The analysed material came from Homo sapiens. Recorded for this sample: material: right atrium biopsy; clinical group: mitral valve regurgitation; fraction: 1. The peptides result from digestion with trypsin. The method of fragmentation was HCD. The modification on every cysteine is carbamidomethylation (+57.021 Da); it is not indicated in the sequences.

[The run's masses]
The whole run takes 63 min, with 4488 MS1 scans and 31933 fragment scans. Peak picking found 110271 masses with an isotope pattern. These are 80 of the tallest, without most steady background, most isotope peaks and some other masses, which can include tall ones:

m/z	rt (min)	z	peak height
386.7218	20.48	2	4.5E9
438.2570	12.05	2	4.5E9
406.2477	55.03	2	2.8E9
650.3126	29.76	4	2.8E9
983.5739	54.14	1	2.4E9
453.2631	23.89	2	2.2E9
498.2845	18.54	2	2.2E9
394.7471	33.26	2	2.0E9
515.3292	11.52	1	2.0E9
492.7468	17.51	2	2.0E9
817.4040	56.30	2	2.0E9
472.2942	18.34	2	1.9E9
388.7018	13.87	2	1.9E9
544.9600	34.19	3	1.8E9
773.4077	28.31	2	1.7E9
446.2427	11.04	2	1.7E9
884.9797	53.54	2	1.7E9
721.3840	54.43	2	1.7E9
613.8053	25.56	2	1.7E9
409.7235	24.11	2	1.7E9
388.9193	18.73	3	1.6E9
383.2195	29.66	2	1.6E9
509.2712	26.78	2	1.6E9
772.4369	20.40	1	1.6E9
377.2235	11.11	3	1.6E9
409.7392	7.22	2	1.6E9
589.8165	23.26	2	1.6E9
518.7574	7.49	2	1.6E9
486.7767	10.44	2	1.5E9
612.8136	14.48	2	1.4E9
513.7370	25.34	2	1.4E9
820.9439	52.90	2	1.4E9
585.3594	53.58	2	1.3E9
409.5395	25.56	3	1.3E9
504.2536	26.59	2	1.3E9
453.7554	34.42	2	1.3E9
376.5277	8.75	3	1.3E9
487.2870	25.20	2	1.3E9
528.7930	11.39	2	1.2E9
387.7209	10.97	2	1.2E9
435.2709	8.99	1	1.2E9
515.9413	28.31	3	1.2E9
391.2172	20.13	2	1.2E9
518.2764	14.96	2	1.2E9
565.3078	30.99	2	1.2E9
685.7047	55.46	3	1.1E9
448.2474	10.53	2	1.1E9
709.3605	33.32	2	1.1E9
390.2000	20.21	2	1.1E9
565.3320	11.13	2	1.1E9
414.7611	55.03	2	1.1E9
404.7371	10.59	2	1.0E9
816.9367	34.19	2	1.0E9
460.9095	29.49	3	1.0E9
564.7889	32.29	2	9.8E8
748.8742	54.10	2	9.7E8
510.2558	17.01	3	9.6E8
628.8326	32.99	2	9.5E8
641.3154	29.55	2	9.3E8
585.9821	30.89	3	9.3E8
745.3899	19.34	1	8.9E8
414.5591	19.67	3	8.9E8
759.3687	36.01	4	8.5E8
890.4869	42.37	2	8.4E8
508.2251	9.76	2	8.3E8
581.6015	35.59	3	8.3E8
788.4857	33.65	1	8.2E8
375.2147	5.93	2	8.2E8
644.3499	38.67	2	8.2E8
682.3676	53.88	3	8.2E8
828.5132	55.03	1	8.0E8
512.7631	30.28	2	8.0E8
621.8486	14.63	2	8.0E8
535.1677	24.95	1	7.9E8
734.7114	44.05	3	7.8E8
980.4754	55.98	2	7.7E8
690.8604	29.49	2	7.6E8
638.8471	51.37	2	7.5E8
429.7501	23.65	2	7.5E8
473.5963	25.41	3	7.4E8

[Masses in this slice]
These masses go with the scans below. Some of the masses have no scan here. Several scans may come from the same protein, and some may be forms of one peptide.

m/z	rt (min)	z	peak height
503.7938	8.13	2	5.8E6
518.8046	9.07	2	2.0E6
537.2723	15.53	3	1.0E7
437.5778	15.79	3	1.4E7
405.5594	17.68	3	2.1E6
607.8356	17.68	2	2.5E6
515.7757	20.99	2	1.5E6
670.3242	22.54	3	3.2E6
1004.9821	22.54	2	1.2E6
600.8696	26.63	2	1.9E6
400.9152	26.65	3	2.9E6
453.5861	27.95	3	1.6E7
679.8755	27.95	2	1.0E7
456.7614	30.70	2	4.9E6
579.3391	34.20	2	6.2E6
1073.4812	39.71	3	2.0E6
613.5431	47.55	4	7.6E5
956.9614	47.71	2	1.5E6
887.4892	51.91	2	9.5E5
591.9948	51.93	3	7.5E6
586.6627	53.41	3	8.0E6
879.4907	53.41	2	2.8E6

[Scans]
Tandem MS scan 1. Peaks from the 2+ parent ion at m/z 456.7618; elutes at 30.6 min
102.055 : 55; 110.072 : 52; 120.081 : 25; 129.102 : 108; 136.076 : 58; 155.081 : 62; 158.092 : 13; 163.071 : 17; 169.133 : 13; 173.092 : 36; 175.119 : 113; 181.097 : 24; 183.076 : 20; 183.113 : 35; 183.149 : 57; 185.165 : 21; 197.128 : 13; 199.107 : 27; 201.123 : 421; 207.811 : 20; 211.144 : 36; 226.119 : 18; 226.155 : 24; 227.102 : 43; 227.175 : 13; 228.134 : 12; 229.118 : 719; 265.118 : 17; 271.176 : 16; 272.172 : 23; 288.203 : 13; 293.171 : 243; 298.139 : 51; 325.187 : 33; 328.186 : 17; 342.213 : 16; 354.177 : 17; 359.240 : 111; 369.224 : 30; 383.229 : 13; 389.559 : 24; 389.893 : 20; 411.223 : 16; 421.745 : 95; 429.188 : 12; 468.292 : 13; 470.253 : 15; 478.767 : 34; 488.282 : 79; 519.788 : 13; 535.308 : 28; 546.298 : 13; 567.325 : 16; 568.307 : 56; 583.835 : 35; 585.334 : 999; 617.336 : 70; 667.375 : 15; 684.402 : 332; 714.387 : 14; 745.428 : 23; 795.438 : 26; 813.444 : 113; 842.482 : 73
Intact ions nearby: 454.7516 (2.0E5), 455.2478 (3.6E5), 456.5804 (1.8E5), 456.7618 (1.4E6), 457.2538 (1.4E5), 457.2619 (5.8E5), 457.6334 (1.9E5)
Match: VEVPEALR [0.99]
Assigned peaks: [(585.334, "y5"), (229.118, "b2"), (201.123, "a2"), (684.402, "y6"), (293.171, "y5²⁺"), (813.444, "y7"), (175.119, "y1"), (359.240, "y3"), (488.282, "y4"), (568.307, "y5-NH3"), (102.055, "imm(E)"), (298.139, "internal-PEA"), (227.102, "internal-PE"), (199.107, "internal-PE-CO"), (795.438, "y7-H2O"), (328.186, "b3"), (567.325, "y5-H2O"), (271.176, "y2-NH3"), (411.223, "internal-PEAL"), (342.213, "y3-NH3"), (667.375, "y6-NH3"), (288.203, "y2"), (197.128, "internal-VP"), (158.092, "y1-NH3"), (169.133, "internal-VP-CO")]

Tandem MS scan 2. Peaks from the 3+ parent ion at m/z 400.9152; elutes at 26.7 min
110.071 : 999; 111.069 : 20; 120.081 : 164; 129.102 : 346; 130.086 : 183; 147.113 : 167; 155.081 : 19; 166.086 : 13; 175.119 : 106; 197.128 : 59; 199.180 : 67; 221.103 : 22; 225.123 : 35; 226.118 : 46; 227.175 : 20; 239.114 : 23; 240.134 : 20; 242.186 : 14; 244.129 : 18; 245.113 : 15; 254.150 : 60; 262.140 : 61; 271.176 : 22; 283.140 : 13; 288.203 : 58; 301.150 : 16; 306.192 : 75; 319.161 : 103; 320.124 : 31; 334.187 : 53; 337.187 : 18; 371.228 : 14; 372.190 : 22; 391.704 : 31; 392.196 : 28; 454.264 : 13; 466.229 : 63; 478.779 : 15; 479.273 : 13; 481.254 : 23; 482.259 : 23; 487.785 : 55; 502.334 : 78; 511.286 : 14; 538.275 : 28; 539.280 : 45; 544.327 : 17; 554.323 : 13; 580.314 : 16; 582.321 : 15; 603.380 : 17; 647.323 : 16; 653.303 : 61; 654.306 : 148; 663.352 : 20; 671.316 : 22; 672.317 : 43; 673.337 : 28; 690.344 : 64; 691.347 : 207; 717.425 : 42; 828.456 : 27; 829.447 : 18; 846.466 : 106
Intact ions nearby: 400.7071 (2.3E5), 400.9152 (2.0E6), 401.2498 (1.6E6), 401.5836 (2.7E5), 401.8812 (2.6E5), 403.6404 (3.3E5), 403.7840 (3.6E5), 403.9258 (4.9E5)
Match: LLKENTTLLR [0.99]
Assigned peaks: [(846.466, "y7"), (175.119, "y1"), (502.334, "y4"), (199.180, "a2"), (288.203, "y2"), (487.785, "y8²⁺"), (717.425, "y6"), (828.456, "y7-H2O"), (271.176, "y2-NH3"), (227.175, "b2"), (829.447, "y7-NH3"), (544.327, "y9²⁺"), (603.380, "y5"), (478.779, "y8-H2O²⁺"), (479.273, "y8-NH3²⁺")]

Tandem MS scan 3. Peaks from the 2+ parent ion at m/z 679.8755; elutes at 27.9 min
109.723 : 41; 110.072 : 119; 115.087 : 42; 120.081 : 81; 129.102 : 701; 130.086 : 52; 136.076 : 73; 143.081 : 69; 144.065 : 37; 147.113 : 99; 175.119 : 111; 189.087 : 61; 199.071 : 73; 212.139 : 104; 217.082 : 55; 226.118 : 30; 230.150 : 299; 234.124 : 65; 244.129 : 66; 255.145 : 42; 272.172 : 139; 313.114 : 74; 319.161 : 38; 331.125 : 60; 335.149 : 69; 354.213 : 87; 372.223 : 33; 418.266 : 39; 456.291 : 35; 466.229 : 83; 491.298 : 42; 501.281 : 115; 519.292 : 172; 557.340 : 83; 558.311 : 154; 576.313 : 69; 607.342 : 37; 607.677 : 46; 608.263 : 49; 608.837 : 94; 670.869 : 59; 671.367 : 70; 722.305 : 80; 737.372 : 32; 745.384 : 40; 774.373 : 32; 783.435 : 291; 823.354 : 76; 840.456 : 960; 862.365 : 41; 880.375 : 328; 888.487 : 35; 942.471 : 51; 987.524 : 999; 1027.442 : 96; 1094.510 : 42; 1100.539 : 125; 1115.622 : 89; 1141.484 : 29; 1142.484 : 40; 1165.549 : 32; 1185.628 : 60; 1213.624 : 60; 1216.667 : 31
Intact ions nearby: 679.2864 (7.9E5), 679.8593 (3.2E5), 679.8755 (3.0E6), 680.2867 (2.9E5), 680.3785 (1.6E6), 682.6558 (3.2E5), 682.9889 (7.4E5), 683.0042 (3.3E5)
Match: AATKFGPETAIPR [0.99]
Assigned peaks: [(987.524, "y9"), (840.456, "y8"), (230.150, "internal-TK"), (783.435, "y7"), (519.292, "b5"), (558.311, "y10²⁺"), (272.172, "y2"), (501.281, "b5-H2O"), (175.119, "y1"), (212.139, "internal-TK-H2O"), (608.837, "y11²⁺"), (1115.622, "y10"), (354.213, "b4-H2O"), (557.340, "y5"), (120.081, "imm(F)"), (671.367, "prec-NH3²⁺"), (143.081, "b2"), (576.313, "b6"), (244.129, "b3"), (670.869, "prec-H2O²⁺"), (491.298, "a5"), (115.087, "a2"), (255.145, "y2-NH3"), (456.291, "y4"), (372.223, "b4"), (1216.667, "y11"), (226.118, "b3-H2O")]

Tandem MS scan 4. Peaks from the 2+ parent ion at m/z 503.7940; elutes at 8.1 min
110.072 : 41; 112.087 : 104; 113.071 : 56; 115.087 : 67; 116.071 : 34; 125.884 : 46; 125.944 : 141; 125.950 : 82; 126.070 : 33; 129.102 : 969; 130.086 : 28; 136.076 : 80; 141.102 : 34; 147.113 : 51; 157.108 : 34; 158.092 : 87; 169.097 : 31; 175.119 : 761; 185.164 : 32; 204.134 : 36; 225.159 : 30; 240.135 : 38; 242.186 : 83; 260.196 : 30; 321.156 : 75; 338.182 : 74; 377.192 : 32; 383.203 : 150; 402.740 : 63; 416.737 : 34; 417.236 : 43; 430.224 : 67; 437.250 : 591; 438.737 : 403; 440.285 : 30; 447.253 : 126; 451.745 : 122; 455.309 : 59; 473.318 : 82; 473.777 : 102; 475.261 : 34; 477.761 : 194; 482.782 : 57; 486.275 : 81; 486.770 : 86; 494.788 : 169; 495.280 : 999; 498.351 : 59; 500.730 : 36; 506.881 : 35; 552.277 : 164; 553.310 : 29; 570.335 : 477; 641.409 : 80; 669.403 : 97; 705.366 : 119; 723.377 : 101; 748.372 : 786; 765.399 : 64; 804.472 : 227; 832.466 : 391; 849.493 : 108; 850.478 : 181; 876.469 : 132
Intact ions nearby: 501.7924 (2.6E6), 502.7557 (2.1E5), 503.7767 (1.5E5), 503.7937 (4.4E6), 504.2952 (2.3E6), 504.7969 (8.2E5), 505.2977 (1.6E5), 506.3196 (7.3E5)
Match: LKGRDVYR [0.99]
Assigned peaks: [(495.280, "prec-NH3²⁺"), (748.372, "y6-NH3"), (175.119, "y1"), (437.250, "y3"), (570.335, "b5"), (438.737, "y7-NH3²⁺"), (832.466, "b7"), (804.472, "a7"), (494.788, "prec-H2O²⁺"), (552.277, "y4"), (383.203, "y6²⁺"), (876.469, "y7-NH3"), (447.253, "y7²⁺"), (112.087, "imm(R-NH3)"), (669.403, "b6"), (158.092, "y1-NH3"), (242.186, "b2"), (136.076, "imm(Y)"), (641.409, "a6"), (321.156, "y2-NH3"), (338.182, "y2"), (765.399, "y6"), (455.309, "b4"), (157.108, "y1-H2O"), (416.737, "b7²⁺"), (225.159, "b2-NH3"), (553.310, "b5-NH3")]

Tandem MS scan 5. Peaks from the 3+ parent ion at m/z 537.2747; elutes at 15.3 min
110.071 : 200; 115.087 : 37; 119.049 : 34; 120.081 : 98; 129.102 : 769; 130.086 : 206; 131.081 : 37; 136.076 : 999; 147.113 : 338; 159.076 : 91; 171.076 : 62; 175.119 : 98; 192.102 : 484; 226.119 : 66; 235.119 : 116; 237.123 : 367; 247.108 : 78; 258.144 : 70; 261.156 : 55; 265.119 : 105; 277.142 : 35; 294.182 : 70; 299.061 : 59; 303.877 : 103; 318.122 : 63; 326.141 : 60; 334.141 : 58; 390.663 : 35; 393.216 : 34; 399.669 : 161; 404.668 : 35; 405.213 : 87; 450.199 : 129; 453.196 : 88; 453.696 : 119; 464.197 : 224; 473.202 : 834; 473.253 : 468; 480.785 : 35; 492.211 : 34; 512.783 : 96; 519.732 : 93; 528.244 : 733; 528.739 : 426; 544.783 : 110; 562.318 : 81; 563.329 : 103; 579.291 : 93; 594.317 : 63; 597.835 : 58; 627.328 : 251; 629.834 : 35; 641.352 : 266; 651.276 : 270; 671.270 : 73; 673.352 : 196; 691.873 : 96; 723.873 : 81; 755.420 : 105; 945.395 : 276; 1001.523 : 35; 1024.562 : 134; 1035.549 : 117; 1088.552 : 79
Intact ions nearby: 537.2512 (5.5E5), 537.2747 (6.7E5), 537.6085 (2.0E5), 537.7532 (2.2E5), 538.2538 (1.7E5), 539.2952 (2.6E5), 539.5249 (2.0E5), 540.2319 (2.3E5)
Match: YTSAVSM[Oxidation]VKPHM[Oxidation]VK [0.99]
Assigned peaks: [(136.076, "imm(Y)"), (129.102, "y1-H2O"), (237.123, "a2"), (147.113, "y1"), (641.352, "y12-CH4SO²⁺"), (627.328, "y5"), (130.086, "y1-NH3"), (110.071, "imm(H)"), (673.352, "y12²⁺"), (1024.562, "y9-CH4SO"), (544.783, "y9²⁺"), (755.420, "y6"), (265.119, "b2"), (563.329, "y5-CH4SO"), (512.783, "y9-CH4SO²⁺"), (691.873, "y13-CH4SO²⁺"), (562.318, "y10-CH4SO²⁺"), (723.873, "y13²⁺"), (1088.552, "y9"), (247.108, "b2-H2O"), (258.144, "internal-SAV"), (594.317, "y10²⁺"), (334.141, "b3-H2O"), (597.835, "y11-CH4SO²⁺"), (1001.523, "y8"), (629.834, "y11²⁺"), (393.216, "y3")]

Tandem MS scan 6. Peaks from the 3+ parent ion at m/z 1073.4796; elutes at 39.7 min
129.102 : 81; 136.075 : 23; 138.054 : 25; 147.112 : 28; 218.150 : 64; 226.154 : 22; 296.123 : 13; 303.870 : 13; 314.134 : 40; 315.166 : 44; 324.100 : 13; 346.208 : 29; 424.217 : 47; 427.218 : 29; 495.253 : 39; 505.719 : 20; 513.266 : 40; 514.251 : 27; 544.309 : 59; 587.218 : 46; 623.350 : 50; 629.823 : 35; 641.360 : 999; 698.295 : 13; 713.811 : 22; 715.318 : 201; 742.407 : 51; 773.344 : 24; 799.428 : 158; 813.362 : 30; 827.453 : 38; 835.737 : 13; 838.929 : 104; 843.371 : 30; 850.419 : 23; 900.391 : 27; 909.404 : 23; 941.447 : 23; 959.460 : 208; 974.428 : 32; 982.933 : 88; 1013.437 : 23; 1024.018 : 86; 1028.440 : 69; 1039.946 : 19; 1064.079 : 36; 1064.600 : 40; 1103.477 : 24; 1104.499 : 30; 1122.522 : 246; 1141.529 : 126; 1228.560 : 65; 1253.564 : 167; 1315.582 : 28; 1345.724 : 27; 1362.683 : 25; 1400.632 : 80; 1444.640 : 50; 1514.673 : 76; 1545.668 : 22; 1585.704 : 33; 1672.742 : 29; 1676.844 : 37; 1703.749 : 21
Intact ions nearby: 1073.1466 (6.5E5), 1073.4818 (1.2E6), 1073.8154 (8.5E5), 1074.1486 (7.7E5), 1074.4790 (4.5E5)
Match: no peptide assigned

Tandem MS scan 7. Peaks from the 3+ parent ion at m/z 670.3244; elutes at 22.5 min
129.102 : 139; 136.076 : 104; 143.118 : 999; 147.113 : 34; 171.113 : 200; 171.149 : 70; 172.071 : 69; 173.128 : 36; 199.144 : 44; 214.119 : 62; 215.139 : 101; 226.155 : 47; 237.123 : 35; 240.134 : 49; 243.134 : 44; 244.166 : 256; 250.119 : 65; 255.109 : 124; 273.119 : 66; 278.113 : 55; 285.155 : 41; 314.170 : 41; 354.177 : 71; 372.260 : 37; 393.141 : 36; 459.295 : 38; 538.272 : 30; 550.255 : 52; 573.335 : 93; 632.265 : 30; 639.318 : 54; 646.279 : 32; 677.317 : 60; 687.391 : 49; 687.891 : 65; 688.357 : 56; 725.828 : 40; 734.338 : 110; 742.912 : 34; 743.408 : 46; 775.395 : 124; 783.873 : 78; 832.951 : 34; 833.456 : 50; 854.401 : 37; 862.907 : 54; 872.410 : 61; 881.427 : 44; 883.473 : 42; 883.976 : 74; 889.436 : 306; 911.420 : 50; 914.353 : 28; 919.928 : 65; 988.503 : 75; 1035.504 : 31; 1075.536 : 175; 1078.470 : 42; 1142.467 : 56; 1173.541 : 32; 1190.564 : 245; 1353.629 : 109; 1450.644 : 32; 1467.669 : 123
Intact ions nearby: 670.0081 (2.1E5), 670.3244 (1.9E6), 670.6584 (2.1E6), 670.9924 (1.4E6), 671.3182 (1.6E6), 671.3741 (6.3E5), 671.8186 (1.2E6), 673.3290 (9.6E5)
Match: GINGTVNYDSVNSDNSKPK [0.99]
Assigned peaks: [(143.118, "a2"), (889.436, "y8"), (244.166, "y2"), (1190.564, "y11"), (171.113, "b2"), (1075.536, "y10"), (129.102, "y1-H2O"), (775.395, "y7"), (255.109, "internal-NGT-H2O"), (1467.669, "y13"), (734.338, "y13²⁺"), (1353.629, "y12"), (136.076, "imm(Y)"), (573.335, "y5"), (783.873, "y14²⁺"), (988.503, "y9"), (172.071, "internal-NG"), (273.119, "internal-NGT"), (250.119, "internal-NY-CO"), (919.928, "y17²⁺"), (214.119, "internal-VN"), (872.410, "y8-NH3"), (677.317, "y12²⁺"), (688.357, "y6"), (278.113, "internal-NY"), (862.907, "y16²⁺"), (911.420, "y17-NH3²⁺"), (226.155, "y2-H2O"), (285.155, "b3"), (725.828, "y13-NH3²⁺"), (459.295, "y4"), (372.260, "y3"), (854.401, "y16-NH3²⁺"), (393.141, "internal-NYD"), (147.113, "y1"), (1450.644, "y13-NH3"), (1173.541, "y11-NH3"), (538.272, "y10²⁺")]

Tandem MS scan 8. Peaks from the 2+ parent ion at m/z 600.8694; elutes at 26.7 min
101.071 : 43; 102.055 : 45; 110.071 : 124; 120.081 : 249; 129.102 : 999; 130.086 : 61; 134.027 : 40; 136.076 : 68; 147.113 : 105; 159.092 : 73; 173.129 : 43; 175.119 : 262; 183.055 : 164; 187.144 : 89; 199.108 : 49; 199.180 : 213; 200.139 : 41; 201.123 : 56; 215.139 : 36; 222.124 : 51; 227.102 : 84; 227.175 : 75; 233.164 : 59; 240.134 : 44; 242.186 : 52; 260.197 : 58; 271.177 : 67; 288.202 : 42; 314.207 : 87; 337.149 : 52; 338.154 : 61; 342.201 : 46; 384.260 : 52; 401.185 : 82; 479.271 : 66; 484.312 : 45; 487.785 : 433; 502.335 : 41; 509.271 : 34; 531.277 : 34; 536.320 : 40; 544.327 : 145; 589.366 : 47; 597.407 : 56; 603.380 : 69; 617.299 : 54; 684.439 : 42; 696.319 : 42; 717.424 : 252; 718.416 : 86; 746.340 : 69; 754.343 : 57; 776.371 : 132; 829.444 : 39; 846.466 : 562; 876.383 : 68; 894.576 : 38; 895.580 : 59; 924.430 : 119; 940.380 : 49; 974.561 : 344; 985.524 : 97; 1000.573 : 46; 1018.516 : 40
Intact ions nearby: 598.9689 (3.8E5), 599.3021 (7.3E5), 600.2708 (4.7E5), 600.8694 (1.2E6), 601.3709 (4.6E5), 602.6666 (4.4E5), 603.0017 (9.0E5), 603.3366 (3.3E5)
The same neutral mass as scan 2, at another charge and at about the same time. The peaks in common include that scan's y1, y2, y4, y5, y6, y7, y8²⁺ and y9²⁺.
Match: LLKENTTLLR [0.99]
Assigned peaks: [(846.466, "y7"), (487.785, "y8²⁺"), (974.561, "y8"), (175.119, "y1"), (717.424, "y6"), (199.180, "a2"), (544.327, "y9²⁺"), (227.175, "b2"), (603.380, "y5"), (271.177, "y2-NH3"), (479.271, "y8-NH3²⁺"), (384.260, "y3-NH3"), (102.055, "imm(E)"), (484.312, "b4"), (288.202, "y2"), (502.335, "y4"), (829.444, "y7-NH3")]

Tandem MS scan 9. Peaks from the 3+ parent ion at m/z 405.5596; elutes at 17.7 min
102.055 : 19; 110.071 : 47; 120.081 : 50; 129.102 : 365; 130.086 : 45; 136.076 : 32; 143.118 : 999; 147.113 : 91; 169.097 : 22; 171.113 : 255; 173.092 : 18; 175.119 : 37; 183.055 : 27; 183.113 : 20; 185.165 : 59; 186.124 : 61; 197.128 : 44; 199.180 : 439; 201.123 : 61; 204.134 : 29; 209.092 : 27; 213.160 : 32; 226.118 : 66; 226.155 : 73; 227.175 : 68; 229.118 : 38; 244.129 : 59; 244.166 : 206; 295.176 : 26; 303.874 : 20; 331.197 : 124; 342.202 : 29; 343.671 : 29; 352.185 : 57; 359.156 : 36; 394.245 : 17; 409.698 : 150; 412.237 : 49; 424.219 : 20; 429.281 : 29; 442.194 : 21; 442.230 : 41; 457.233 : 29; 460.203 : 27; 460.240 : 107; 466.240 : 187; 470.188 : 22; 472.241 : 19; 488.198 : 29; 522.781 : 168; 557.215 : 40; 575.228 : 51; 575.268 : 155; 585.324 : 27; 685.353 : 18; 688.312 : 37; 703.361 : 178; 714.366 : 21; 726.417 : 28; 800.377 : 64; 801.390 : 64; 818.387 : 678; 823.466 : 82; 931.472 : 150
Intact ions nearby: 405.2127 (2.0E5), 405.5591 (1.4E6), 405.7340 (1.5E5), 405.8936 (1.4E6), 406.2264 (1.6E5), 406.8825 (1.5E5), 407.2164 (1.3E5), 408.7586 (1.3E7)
Match: AVLIDKDQ[Deamidated]SPK [0.99]
Assigned peaks: [(143.118, "a2"), (818.387, "y7"), (199.180, "internal-LI-CO"), (129.102, "y1-H2O"), (171.113, "b2"), (244.166, "y2"), (466.240, "y8²⁺"), (703.361, "y6"), (522.781, "y9²⁺"), (575.268, "y5"), (409.698, "y7²⁺"), (931.472, "y8"), (331.197, "y3"), (460.240, "y4"), (147.113, "y1"), (226.155, "y2-H2O"), (227.175, "internal-LI"), (800.377, "y7-H2O"), (201.123, "internal-ID-CO"), (244.129, "internal-DK"), (185.165, "internal-VL-CO"), (352.185, "y6²⁺"), (130.086, "y1-NH3"), (442.230, "y4-H2O"), (229.118, "internal-ID"), (359.156, "internal-DKD"), (213.160, "internal-VL"), (343.671, "y6-NH3²⁺"), (342.202, "internal-LID"), (457.233, "y8-H2O²⁺"), (488.198, "internal-DKDQ[Deamidated]"), (460.203, "internal-KDQ[Deamidated]S"), (472.241, "internal-IDKD"), (685.353, "y6-H2O")]

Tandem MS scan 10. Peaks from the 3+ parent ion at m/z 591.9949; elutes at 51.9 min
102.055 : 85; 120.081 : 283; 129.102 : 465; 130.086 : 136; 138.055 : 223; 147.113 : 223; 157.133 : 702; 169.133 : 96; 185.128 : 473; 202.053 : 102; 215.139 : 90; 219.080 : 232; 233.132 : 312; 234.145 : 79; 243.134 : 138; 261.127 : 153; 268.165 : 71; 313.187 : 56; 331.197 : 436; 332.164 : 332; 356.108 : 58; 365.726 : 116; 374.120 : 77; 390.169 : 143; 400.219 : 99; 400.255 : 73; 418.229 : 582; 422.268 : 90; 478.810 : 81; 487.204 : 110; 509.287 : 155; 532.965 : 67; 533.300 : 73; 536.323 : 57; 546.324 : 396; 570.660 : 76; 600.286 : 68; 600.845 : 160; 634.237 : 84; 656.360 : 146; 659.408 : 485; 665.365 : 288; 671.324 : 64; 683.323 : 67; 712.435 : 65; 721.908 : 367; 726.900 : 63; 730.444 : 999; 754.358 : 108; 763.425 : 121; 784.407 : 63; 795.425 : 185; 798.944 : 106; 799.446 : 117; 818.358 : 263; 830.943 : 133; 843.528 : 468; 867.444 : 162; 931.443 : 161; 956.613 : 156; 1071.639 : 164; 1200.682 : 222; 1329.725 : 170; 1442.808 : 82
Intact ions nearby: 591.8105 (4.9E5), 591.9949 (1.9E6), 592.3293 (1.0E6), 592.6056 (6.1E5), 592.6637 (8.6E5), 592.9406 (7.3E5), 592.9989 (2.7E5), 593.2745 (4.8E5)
Match: LAM[Oxidation]LEEDLLALKSPSK [0.99]
Assigned peaks: [(730.444, "y7"), (157.133, "a2"), (418.229, "y4"), (659.408, "y6"), (185.128, "b2"), (843.528, "y8"), (129.102, "y1-H2O"), (331.197, "y3"), (546.324, "y5"), (721.908, "y13²⁺"), (332.164, "b3"), (233.132, "internal-M[Oxidation]L-CO"), (665.365, "y12²⁺"), (818.358, "b7"), (219.080, "internal-AM[Oxidation]"), (147.113, "y1"), (1200.682, "y11"), (795.425, "y14²⁺"), (1329.725, "y12"), (1071.639, "y10"), (867.444, "b8-CH4SO"), (931.443, "b8"), (600.845, "y11²⁺"), (956.613, "y9"), (261.127, "internal-M[Oxidation]L"), (656.360, "y12-H2O²⁺"), (390.169, "internal-M[Oxidation]LE"), (243.134, "internal-LE"), (130.086, "y1-NH3"), (830.943, "y15²⁺"), (763.425, "y14-CH4SO²⁺"), (799.446, "y15-CH4SO²⁺ iso1"), (365.726, "y7²⁺"), (487.204, "internal-LEED"), (754.358, "b7-CH4SO"), (798.944, "y15-CH4SO²⁺"), (400.219, "y4-H2O"), (422.268, "y8²⁺"), (215.139, "internal-LE-CO"), (102.055, "imm(E)"), (1442.808, "y13"), (478.810, "y9²⁺"), (234.145, "y2"), (374.120, "internal-EED"), (570.660, "prec-CH4SO³⁺"), (400.255, "internal-ALKS"), (268.165, "b3-CH4SO"), (712.435, "y7-H2O"), (356.108, "internal-EED-H2O"), (536.323, "y10²⁺"), (313.187, "y3-H2O")]

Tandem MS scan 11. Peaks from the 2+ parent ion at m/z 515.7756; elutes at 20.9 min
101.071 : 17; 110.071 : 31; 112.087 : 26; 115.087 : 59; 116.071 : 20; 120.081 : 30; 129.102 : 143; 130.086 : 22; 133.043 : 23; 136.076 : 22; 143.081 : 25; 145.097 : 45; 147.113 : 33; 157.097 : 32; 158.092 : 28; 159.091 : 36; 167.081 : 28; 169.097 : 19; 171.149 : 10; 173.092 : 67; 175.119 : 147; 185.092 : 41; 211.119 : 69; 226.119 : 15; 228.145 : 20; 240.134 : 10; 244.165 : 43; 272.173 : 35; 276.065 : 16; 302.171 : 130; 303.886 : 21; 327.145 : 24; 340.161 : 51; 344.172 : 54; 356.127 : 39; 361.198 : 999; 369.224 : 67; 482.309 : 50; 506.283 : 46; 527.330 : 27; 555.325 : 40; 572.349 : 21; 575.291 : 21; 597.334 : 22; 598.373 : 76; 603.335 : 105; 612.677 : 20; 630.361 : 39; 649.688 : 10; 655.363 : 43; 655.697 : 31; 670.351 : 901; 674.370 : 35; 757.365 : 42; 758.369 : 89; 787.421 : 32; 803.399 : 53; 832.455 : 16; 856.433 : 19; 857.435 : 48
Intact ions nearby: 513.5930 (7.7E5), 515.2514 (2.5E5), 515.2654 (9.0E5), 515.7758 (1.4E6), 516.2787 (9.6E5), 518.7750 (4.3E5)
Match: AREVVDWR [0.99]
Assigned peaks: [(361.198, "y2"), (670.351, "b6"), (175.119, "y1"), (211.119, "b2-NH3"), (344.172, "y2-NH3"), (803.399, "y6"), (340.161, "b3-NH3"), (555.325, "b5"), (159.091, "imm(W)"), (158.092, "y1-NH3"), (527.330, "a5"), (112.087, "imm(R-NH3)"), (575.291, "y4"), (228.145, "b2"), (856.433, "b7")]

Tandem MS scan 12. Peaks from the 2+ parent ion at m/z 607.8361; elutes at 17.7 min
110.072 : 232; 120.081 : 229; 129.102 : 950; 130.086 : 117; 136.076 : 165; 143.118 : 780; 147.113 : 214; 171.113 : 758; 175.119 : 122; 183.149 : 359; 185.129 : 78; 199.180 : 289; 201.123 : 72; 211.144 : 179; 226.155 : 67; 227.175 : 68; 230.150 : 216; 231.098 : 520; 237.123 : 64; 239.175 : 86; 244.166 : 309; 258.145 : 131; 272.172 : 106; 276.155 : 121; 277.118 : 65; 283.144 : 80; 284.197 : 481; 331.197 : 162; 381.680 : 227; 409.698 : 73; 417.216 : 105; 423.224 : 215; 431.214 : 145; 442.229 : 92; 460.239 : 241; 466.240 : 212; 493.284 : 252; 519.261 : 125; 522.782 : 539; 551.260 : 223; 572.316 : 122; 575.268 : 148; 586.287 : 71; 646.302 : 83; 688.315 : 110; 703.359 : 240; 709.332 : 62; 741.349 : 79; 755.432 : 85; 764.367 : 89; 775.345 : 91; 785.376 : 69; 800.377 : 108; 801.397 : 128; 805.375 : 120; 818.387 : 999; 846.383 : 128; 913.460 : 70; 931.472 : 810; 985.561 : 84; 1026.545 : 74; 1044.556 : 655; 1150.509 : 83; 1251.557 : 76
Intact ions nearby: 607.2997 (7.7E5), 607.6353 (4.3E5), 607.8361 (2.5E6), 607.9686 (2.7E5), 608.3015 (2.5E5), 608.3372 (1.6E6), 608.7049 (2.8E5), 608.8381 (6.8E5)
Same neutral mass as scan 9, in a different charge state and at about the same time. The peaks in common include that scan's y4, y5, y6, y7, y7²⁺, y8, y8²⁺ and y9²⁺.
Match: AVLIDKDQ[Deamidated]SPK [0.99]
Assigned peaks: [(818.387, "y7"), (129.102, "y1-H2O"), (931.472, "y8"), (143.118, "a2"), (171.113, "b2"), (1044.556, "y9"), (522.782, "y9²⁺"), (284.197, "b3"), (244.166, "y2"), (199.180, "internal-LI-CO"), (460.239, "y4"), (703.359, "y6"), (147.113, "y1"), (466.240, "y8²⁺"), (331.197, "y3"), (575.268, "y5"), (572.316, "y10²⁺"), (130.086, "y1-NH3"), (800.377, "y7-H2O"), (442.229, "y4-H2O"), (755.432, "b7"), (1026.545, "y9-H2O"), (409.698, "y7²⁺"), (913.460, "y8-H2O"), (227.175, "internal-LI"), (226.155, "y2-H2O")]

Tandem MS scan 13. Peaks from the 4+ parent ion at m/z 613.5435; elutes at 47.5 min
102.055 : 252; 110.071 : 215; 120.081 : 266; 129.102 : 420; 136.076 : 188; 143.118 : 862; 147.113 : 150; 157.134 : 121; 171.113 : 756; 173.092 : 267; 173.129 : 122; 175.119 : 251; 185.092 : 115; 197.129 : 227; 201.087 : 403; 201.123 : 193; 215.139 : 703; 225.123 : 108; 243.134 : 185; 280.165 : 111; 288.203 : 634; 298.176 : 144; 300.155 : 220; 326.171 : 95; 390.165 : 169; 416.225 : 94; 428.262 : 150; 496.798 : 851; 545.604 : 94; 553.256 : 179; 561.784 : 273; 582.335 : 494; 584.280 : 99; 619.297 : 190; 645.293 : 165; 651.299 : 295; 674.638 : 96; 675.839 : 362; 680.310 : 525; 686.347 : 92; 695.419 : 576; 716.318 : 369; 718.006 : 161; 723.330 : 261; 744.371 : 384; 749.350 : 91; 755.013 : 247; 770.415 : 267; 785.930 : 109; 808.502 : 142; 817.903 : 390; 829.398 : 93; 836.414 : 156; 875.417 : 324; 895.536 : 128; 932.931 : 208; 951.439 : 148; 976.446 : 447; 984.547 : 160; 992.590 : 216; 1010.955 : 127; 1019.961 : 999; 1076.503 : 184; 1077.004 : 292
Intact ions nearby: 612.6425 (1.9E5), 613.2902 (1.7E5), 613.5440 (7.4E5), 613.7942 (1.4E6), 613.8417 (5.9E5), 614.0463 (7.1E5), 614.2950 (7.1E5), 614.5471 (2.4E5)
Match: VAELSSDDFHLDRHLYFACR [0.99]
Assigned peaks: [(1019.961, "y16²⁺"), (143.118, "a2"), (171.113, "b2"), (215.139, "internal-EL-CO"), (680.310, "y16³⁺"), (976.446, "y15²⁺"), (201.087, "internal-AE"), (817.903, "y12²⁺"), (744.371, "y11²⁺"), (716.318, "y5"), (675.839, "y10²⁺"), (875.417, "y13²⁺"), (651.299, "y15³⁺"), (1077.004, "y17²⁺ iso1"), (561.784, "y8²⁺"), (173.092, "internal-AE-CO"), (120.081, "imm(F)"), (102.055, "imm(E)"), (175.119, "y1"), (300.155, "b3"), (110.071, "imm(H)"), (932.931, "y14²⁺"), (201.123, "internal-LS"), (619.297, "y9²⁺"), (136.076, "imm(Y)"), (243.134, "internal-EL"), (1076.503, "y17²⁺"), (553.256, "y4"), (718.006, "y17³⁺"), (1010.955, "y16-H2O²⁺"), (173.129, "internal-LS-CO"), (225.123, "internal-EL-H2O"), (545.604, "y12³⁺"), (829.398, "y6")]

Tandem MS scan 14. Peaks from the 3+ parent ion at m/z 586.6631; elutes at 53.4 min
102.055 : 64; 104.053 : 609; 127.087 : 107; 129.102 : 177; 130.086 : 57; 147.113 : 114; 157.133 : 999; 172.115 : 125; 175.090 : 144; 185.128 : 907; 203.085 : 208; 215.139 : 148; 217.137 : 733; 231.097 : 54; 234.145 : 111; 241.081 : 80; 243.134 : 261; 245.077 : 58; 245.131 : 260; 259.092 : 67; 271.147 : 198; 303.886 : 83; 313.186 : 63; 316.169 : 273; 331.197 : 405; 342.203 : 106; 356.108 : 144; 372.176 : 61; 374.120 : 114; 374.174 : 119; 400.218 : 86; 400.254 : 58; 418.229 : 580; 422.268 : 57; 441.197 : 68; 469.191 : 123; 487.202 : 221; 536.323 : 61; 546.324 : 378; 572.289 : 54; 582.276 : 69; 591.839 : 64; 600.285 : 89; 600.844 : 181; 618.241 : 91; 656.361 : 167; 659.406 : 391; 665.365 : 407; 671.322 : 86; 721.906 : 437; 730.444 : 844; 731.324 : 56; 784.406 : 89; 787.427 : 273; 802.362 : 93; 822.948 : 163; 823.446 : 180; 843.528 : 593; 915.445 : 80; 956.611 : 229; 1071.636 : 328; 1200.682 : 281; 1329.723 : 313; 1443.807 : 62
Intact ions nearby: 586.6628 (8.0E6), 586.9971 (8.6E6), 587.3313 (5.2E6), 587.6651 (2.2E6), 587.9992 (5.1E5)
Against scan 10, this peptide measures about 16.00 Da lighter. Recurring here: that scan's y9, y10, y10²⁺, y11, y11²⁺, y12, y12²⁺ and y13²⁺. Shifted by that mass, divided by the ion's charge: scan 10's b3 to 316.169, b7 to 802.362, b8 to 915.445, y14²⁺ to 787.427, y15²⁺ to 822.948.
Match: LAMLEEDLLALKSPSK [0.99]
Assigned peaks: [(157.133, "a2"), (185.128, "b2"), (730.444, "y7"), (217.137, "internal-ML-CO"), (104.053, "imm(M)"), (843.528, "y8"), (418.229, "y4"), (721.906, "y13²⁺"), (665.365, "y12²⁺"), (331.197, "y3"), (659.406, "y6"), (546.324, "y5"), (1071.636, "y10"), (1329.723, "y12"), (1200.682, "y11"), (316.169, "b3"), (787.427, "y14²⁺"), (243.134, "internal-LE"), (245.131, "internal-ML"), (956.611, "y9"), (487.202, "internal-LEED"), (203.085, "internal-AM"), (600.844, "y11²⁺"), (823.446, "y15²⁺ iso1"), (129.102, "y1-H2O"), (656.361, "y12-H2O²⁺"), (822.948, "y15²⁺"), (215.139, "internal-LE-CO"), (356.108, "internal-EED-H2O"), (175.090, "internal-AM-CO"), (374.174, "internal-MLE"), (147.113, "y1"), (374.120, "internal-EED"), (234.145, "y2"), (342.203, "internal-DLL"), (802.362, "b7"), (400.218, "y4-H2O"), (241.081, "internal-EE-H2O"), (915.445, "b8"), (259.092, "internal-EE"), (591.839, "y11-H2O²⁺"), (102.055, "imm(E)"), (313.186, "y3-H2O"), (372.176, "internal-LEE"), (536.323, "y10²⁺"), (400.254, "internal-ALKS"), (245.077, "internal-ED"), (130.086, "y1-NH3"), (422.268, "y8²⁺"), (231.097, "internal-EE-CO")]

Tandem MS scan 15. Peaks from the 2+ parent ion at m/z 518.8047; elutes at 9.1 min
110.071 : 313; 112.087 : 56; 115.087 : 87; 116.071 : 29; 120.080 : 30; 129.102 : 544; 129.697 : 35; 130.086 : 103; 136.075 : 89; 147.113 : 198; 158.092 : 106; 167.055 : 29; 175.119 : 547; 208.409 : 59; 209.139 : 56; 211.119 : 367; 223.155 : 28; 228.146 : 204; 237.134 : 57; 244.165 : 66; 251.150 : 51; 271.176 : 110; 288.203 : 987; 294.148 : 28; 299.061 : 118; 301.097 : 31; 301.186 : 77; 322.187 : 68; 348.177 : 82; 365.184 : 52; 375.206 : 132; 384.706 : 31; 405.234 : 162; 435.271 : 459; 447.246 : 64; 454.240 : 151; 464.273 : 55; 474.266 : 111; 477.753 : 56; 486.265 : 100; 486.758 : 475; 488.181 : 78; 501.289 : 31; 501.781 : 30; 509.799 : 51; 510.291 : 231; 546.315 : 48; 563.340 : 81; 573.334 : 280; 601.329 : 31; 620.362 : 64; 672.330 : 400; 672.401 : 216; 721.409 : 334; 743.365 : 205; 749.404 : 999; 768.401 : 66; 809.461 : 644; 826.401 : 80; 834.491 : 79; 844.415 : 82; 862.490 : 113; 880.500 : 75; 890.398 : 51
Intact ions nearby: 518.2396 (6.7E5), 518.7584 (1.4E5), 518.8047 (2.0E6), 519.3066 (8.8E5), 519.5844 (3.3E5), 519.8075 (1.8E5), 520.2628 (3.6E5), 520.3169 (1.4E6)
Match: ARHVVGEIR [0.99]
Assigned peaks: [(749.404, "b7"), (288.203, "y2"), (809.461, "y7"), (175.119, "y1"), (211.119, "b2-NH3"), (721.409, "a7"), (110.071, "imm(H)"), (573.334, "y5"), (510.291, "prec-NH3²⁺"), (672.401, "y6"), (228.146, "b2"), (405.234, "y7²⁺"), (375.206, "b7²⁺"), (862.490, "b8"), (474.266, "y4"), (271.176, "y2-NH3"), (158.092, "y1-NH3"), (348.177, "b3-NH3"), (563.340, "b5"), (834.491, "a8"), (620.362, "b6"), (447.246, "b4-NH3"), (237.134, "internal-HV"), (112.087, "imm(R-NH3)"), (209.139, "internal-HV-CO"), (464.273, "b4"), (509.799, "prec-H2O²⁺"), (546.315, "b5-NH3")]

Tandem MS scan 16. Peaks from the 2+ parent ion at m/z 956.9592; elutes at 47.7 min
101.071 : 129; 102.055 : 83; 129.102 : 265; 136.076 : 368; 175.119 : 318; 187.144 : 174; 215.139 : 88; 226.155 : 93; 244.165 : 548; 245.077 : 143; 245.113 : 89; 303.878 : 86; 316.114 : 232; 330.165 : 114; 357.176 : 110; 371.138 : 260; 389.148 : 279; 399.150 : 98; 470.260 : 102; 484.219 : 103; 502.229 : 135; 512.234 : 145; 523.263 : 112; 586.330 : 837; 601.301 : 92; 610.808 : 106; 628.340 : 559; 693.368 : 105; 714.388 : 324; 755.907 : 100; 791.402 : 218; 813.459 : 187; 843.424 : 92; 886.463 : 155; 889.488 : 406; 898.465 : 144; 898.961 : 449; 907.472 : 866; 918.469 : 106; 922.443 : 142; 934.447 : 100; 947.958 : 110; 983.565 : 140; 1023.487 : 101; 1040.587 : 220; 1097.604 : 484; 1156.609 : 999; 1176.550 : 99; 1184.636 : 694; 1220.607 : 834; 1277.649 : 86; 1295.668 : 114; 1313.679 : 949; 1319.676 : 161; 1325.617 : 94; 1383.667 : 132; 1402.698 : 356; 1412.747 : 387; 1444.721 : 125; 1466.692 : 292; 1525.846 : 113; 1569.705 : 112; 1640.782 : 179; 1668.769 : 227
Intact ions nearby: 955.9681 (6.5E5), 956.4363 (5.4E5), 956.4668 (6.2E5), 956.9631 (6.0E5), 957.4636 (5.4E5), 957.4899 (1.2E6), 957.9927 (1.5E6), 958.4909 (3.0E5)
Match: TIDEAYPSM[Oxidation]PVGITGW[Trp->Kynurenin]R [0.85] / none of these [0.15]
Assigned peaks: [(1156.609, "y11-CH4SO"), (1220.607, "y11"), (889.488, "y8"), (136.076, "imm(Y)"), (175.119, "y1"), (187.144, "a2"), (1319.676, "y12-CH4SO"), (512.234, "b5-H2O"), (1383.667, "y12"), (330.165, "b3"), (523.263, "y4"), (947.958, "prec-H2O²⁺"), (610.808, "y11²⁺"), (693.368, "y6"), (215.139, "b2"), (102.055, "imm(E)")]

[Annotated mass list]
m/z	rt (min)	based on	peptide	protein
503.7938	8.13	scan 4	LKGRDVYR	HIBCH
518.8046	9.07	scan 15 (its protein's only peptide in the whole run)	ARHVVGEIR	GALK1 (rests on one peptide)
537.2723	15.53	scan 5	YTSAVSM[Oxidation]VKPHM[Oxidation]VK	COQ10A
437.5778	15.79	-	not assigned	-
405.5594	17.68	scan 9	AVLIDKDQ[Deamidated]SPK	HIBCH
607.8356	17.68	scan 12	AVLIDKDQ[Deamidated]SPK	HIBCH
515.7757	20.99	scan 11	AREVVDWR	MTIF2
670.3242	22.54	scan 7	GINGTVNYDSVNSDNSKPK	LMOD2
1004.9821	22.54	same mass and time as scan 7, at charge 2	GINGTVNYDSVNSDNSKPK	LMOD2
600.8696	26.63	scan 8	LLKENTTLLR	LMOD2
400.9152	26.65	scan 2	LLKENTTLLR	LMOD2
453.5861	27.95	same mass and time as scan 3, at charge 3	AATKFGPETAIPR	COQ10A
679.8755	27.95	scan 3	AATKFGPETAIPR	COQ10A
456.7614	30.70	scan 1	VEVPEALR	LMOD2
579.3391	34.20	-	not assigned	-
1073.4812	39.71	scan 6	not assigned	-
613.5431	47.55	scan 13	VAELSSDDFHLDRHLYFACR	GLG1
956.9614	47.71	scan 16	TIDEAYPSM[Oxidation]PVGITGW[Trp->Kynurenin]R	MTIF2
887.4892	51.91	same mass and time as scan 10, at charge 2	LAM[Oxidation]LEEDLLALKSPSK	HIBCH
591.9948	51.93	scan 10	LAM[Oxidation]LEEDLLALKSPSK	HIBCH
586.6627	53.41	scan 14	LAMLEEDLLALKSPSK	HIBCH
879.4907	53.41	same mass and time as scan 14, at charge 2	LAMLEEDLLALKSPSK	HIBCH

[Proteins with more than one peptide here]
- Scans 1, 2, 7 and 8: 3 peptides of Leiomodin-2 (LMOD2, Q6P5Q4). These scans cover residues 146-164, 321-330 and 540-547 of its 547 residues.
- Scans 3 and 5: 2 peptides of Coenzyme Q-binding protein COQ10 homolog A, mitochondrial (COQ10A, Q96MF6). These scans cover residues 145-158 and 225-237 of its 247 residues.
- Scans 4, 9, 10, 12 and 14: 3 peptides of 3-hydroxyisobutyryl-CoA hydrolase, mitochondrial (HIBCH, Q6NVY1). These scans cover residues 202-209, 222-237 and 348-358 of its 386 residues.
- Scans 11 and 16: 2 peptides of Translation initiation factor IF-2, mitochondrial (MTIF2, P46199). These scans cover residues 406-422 and 440-447 of its 727 residues.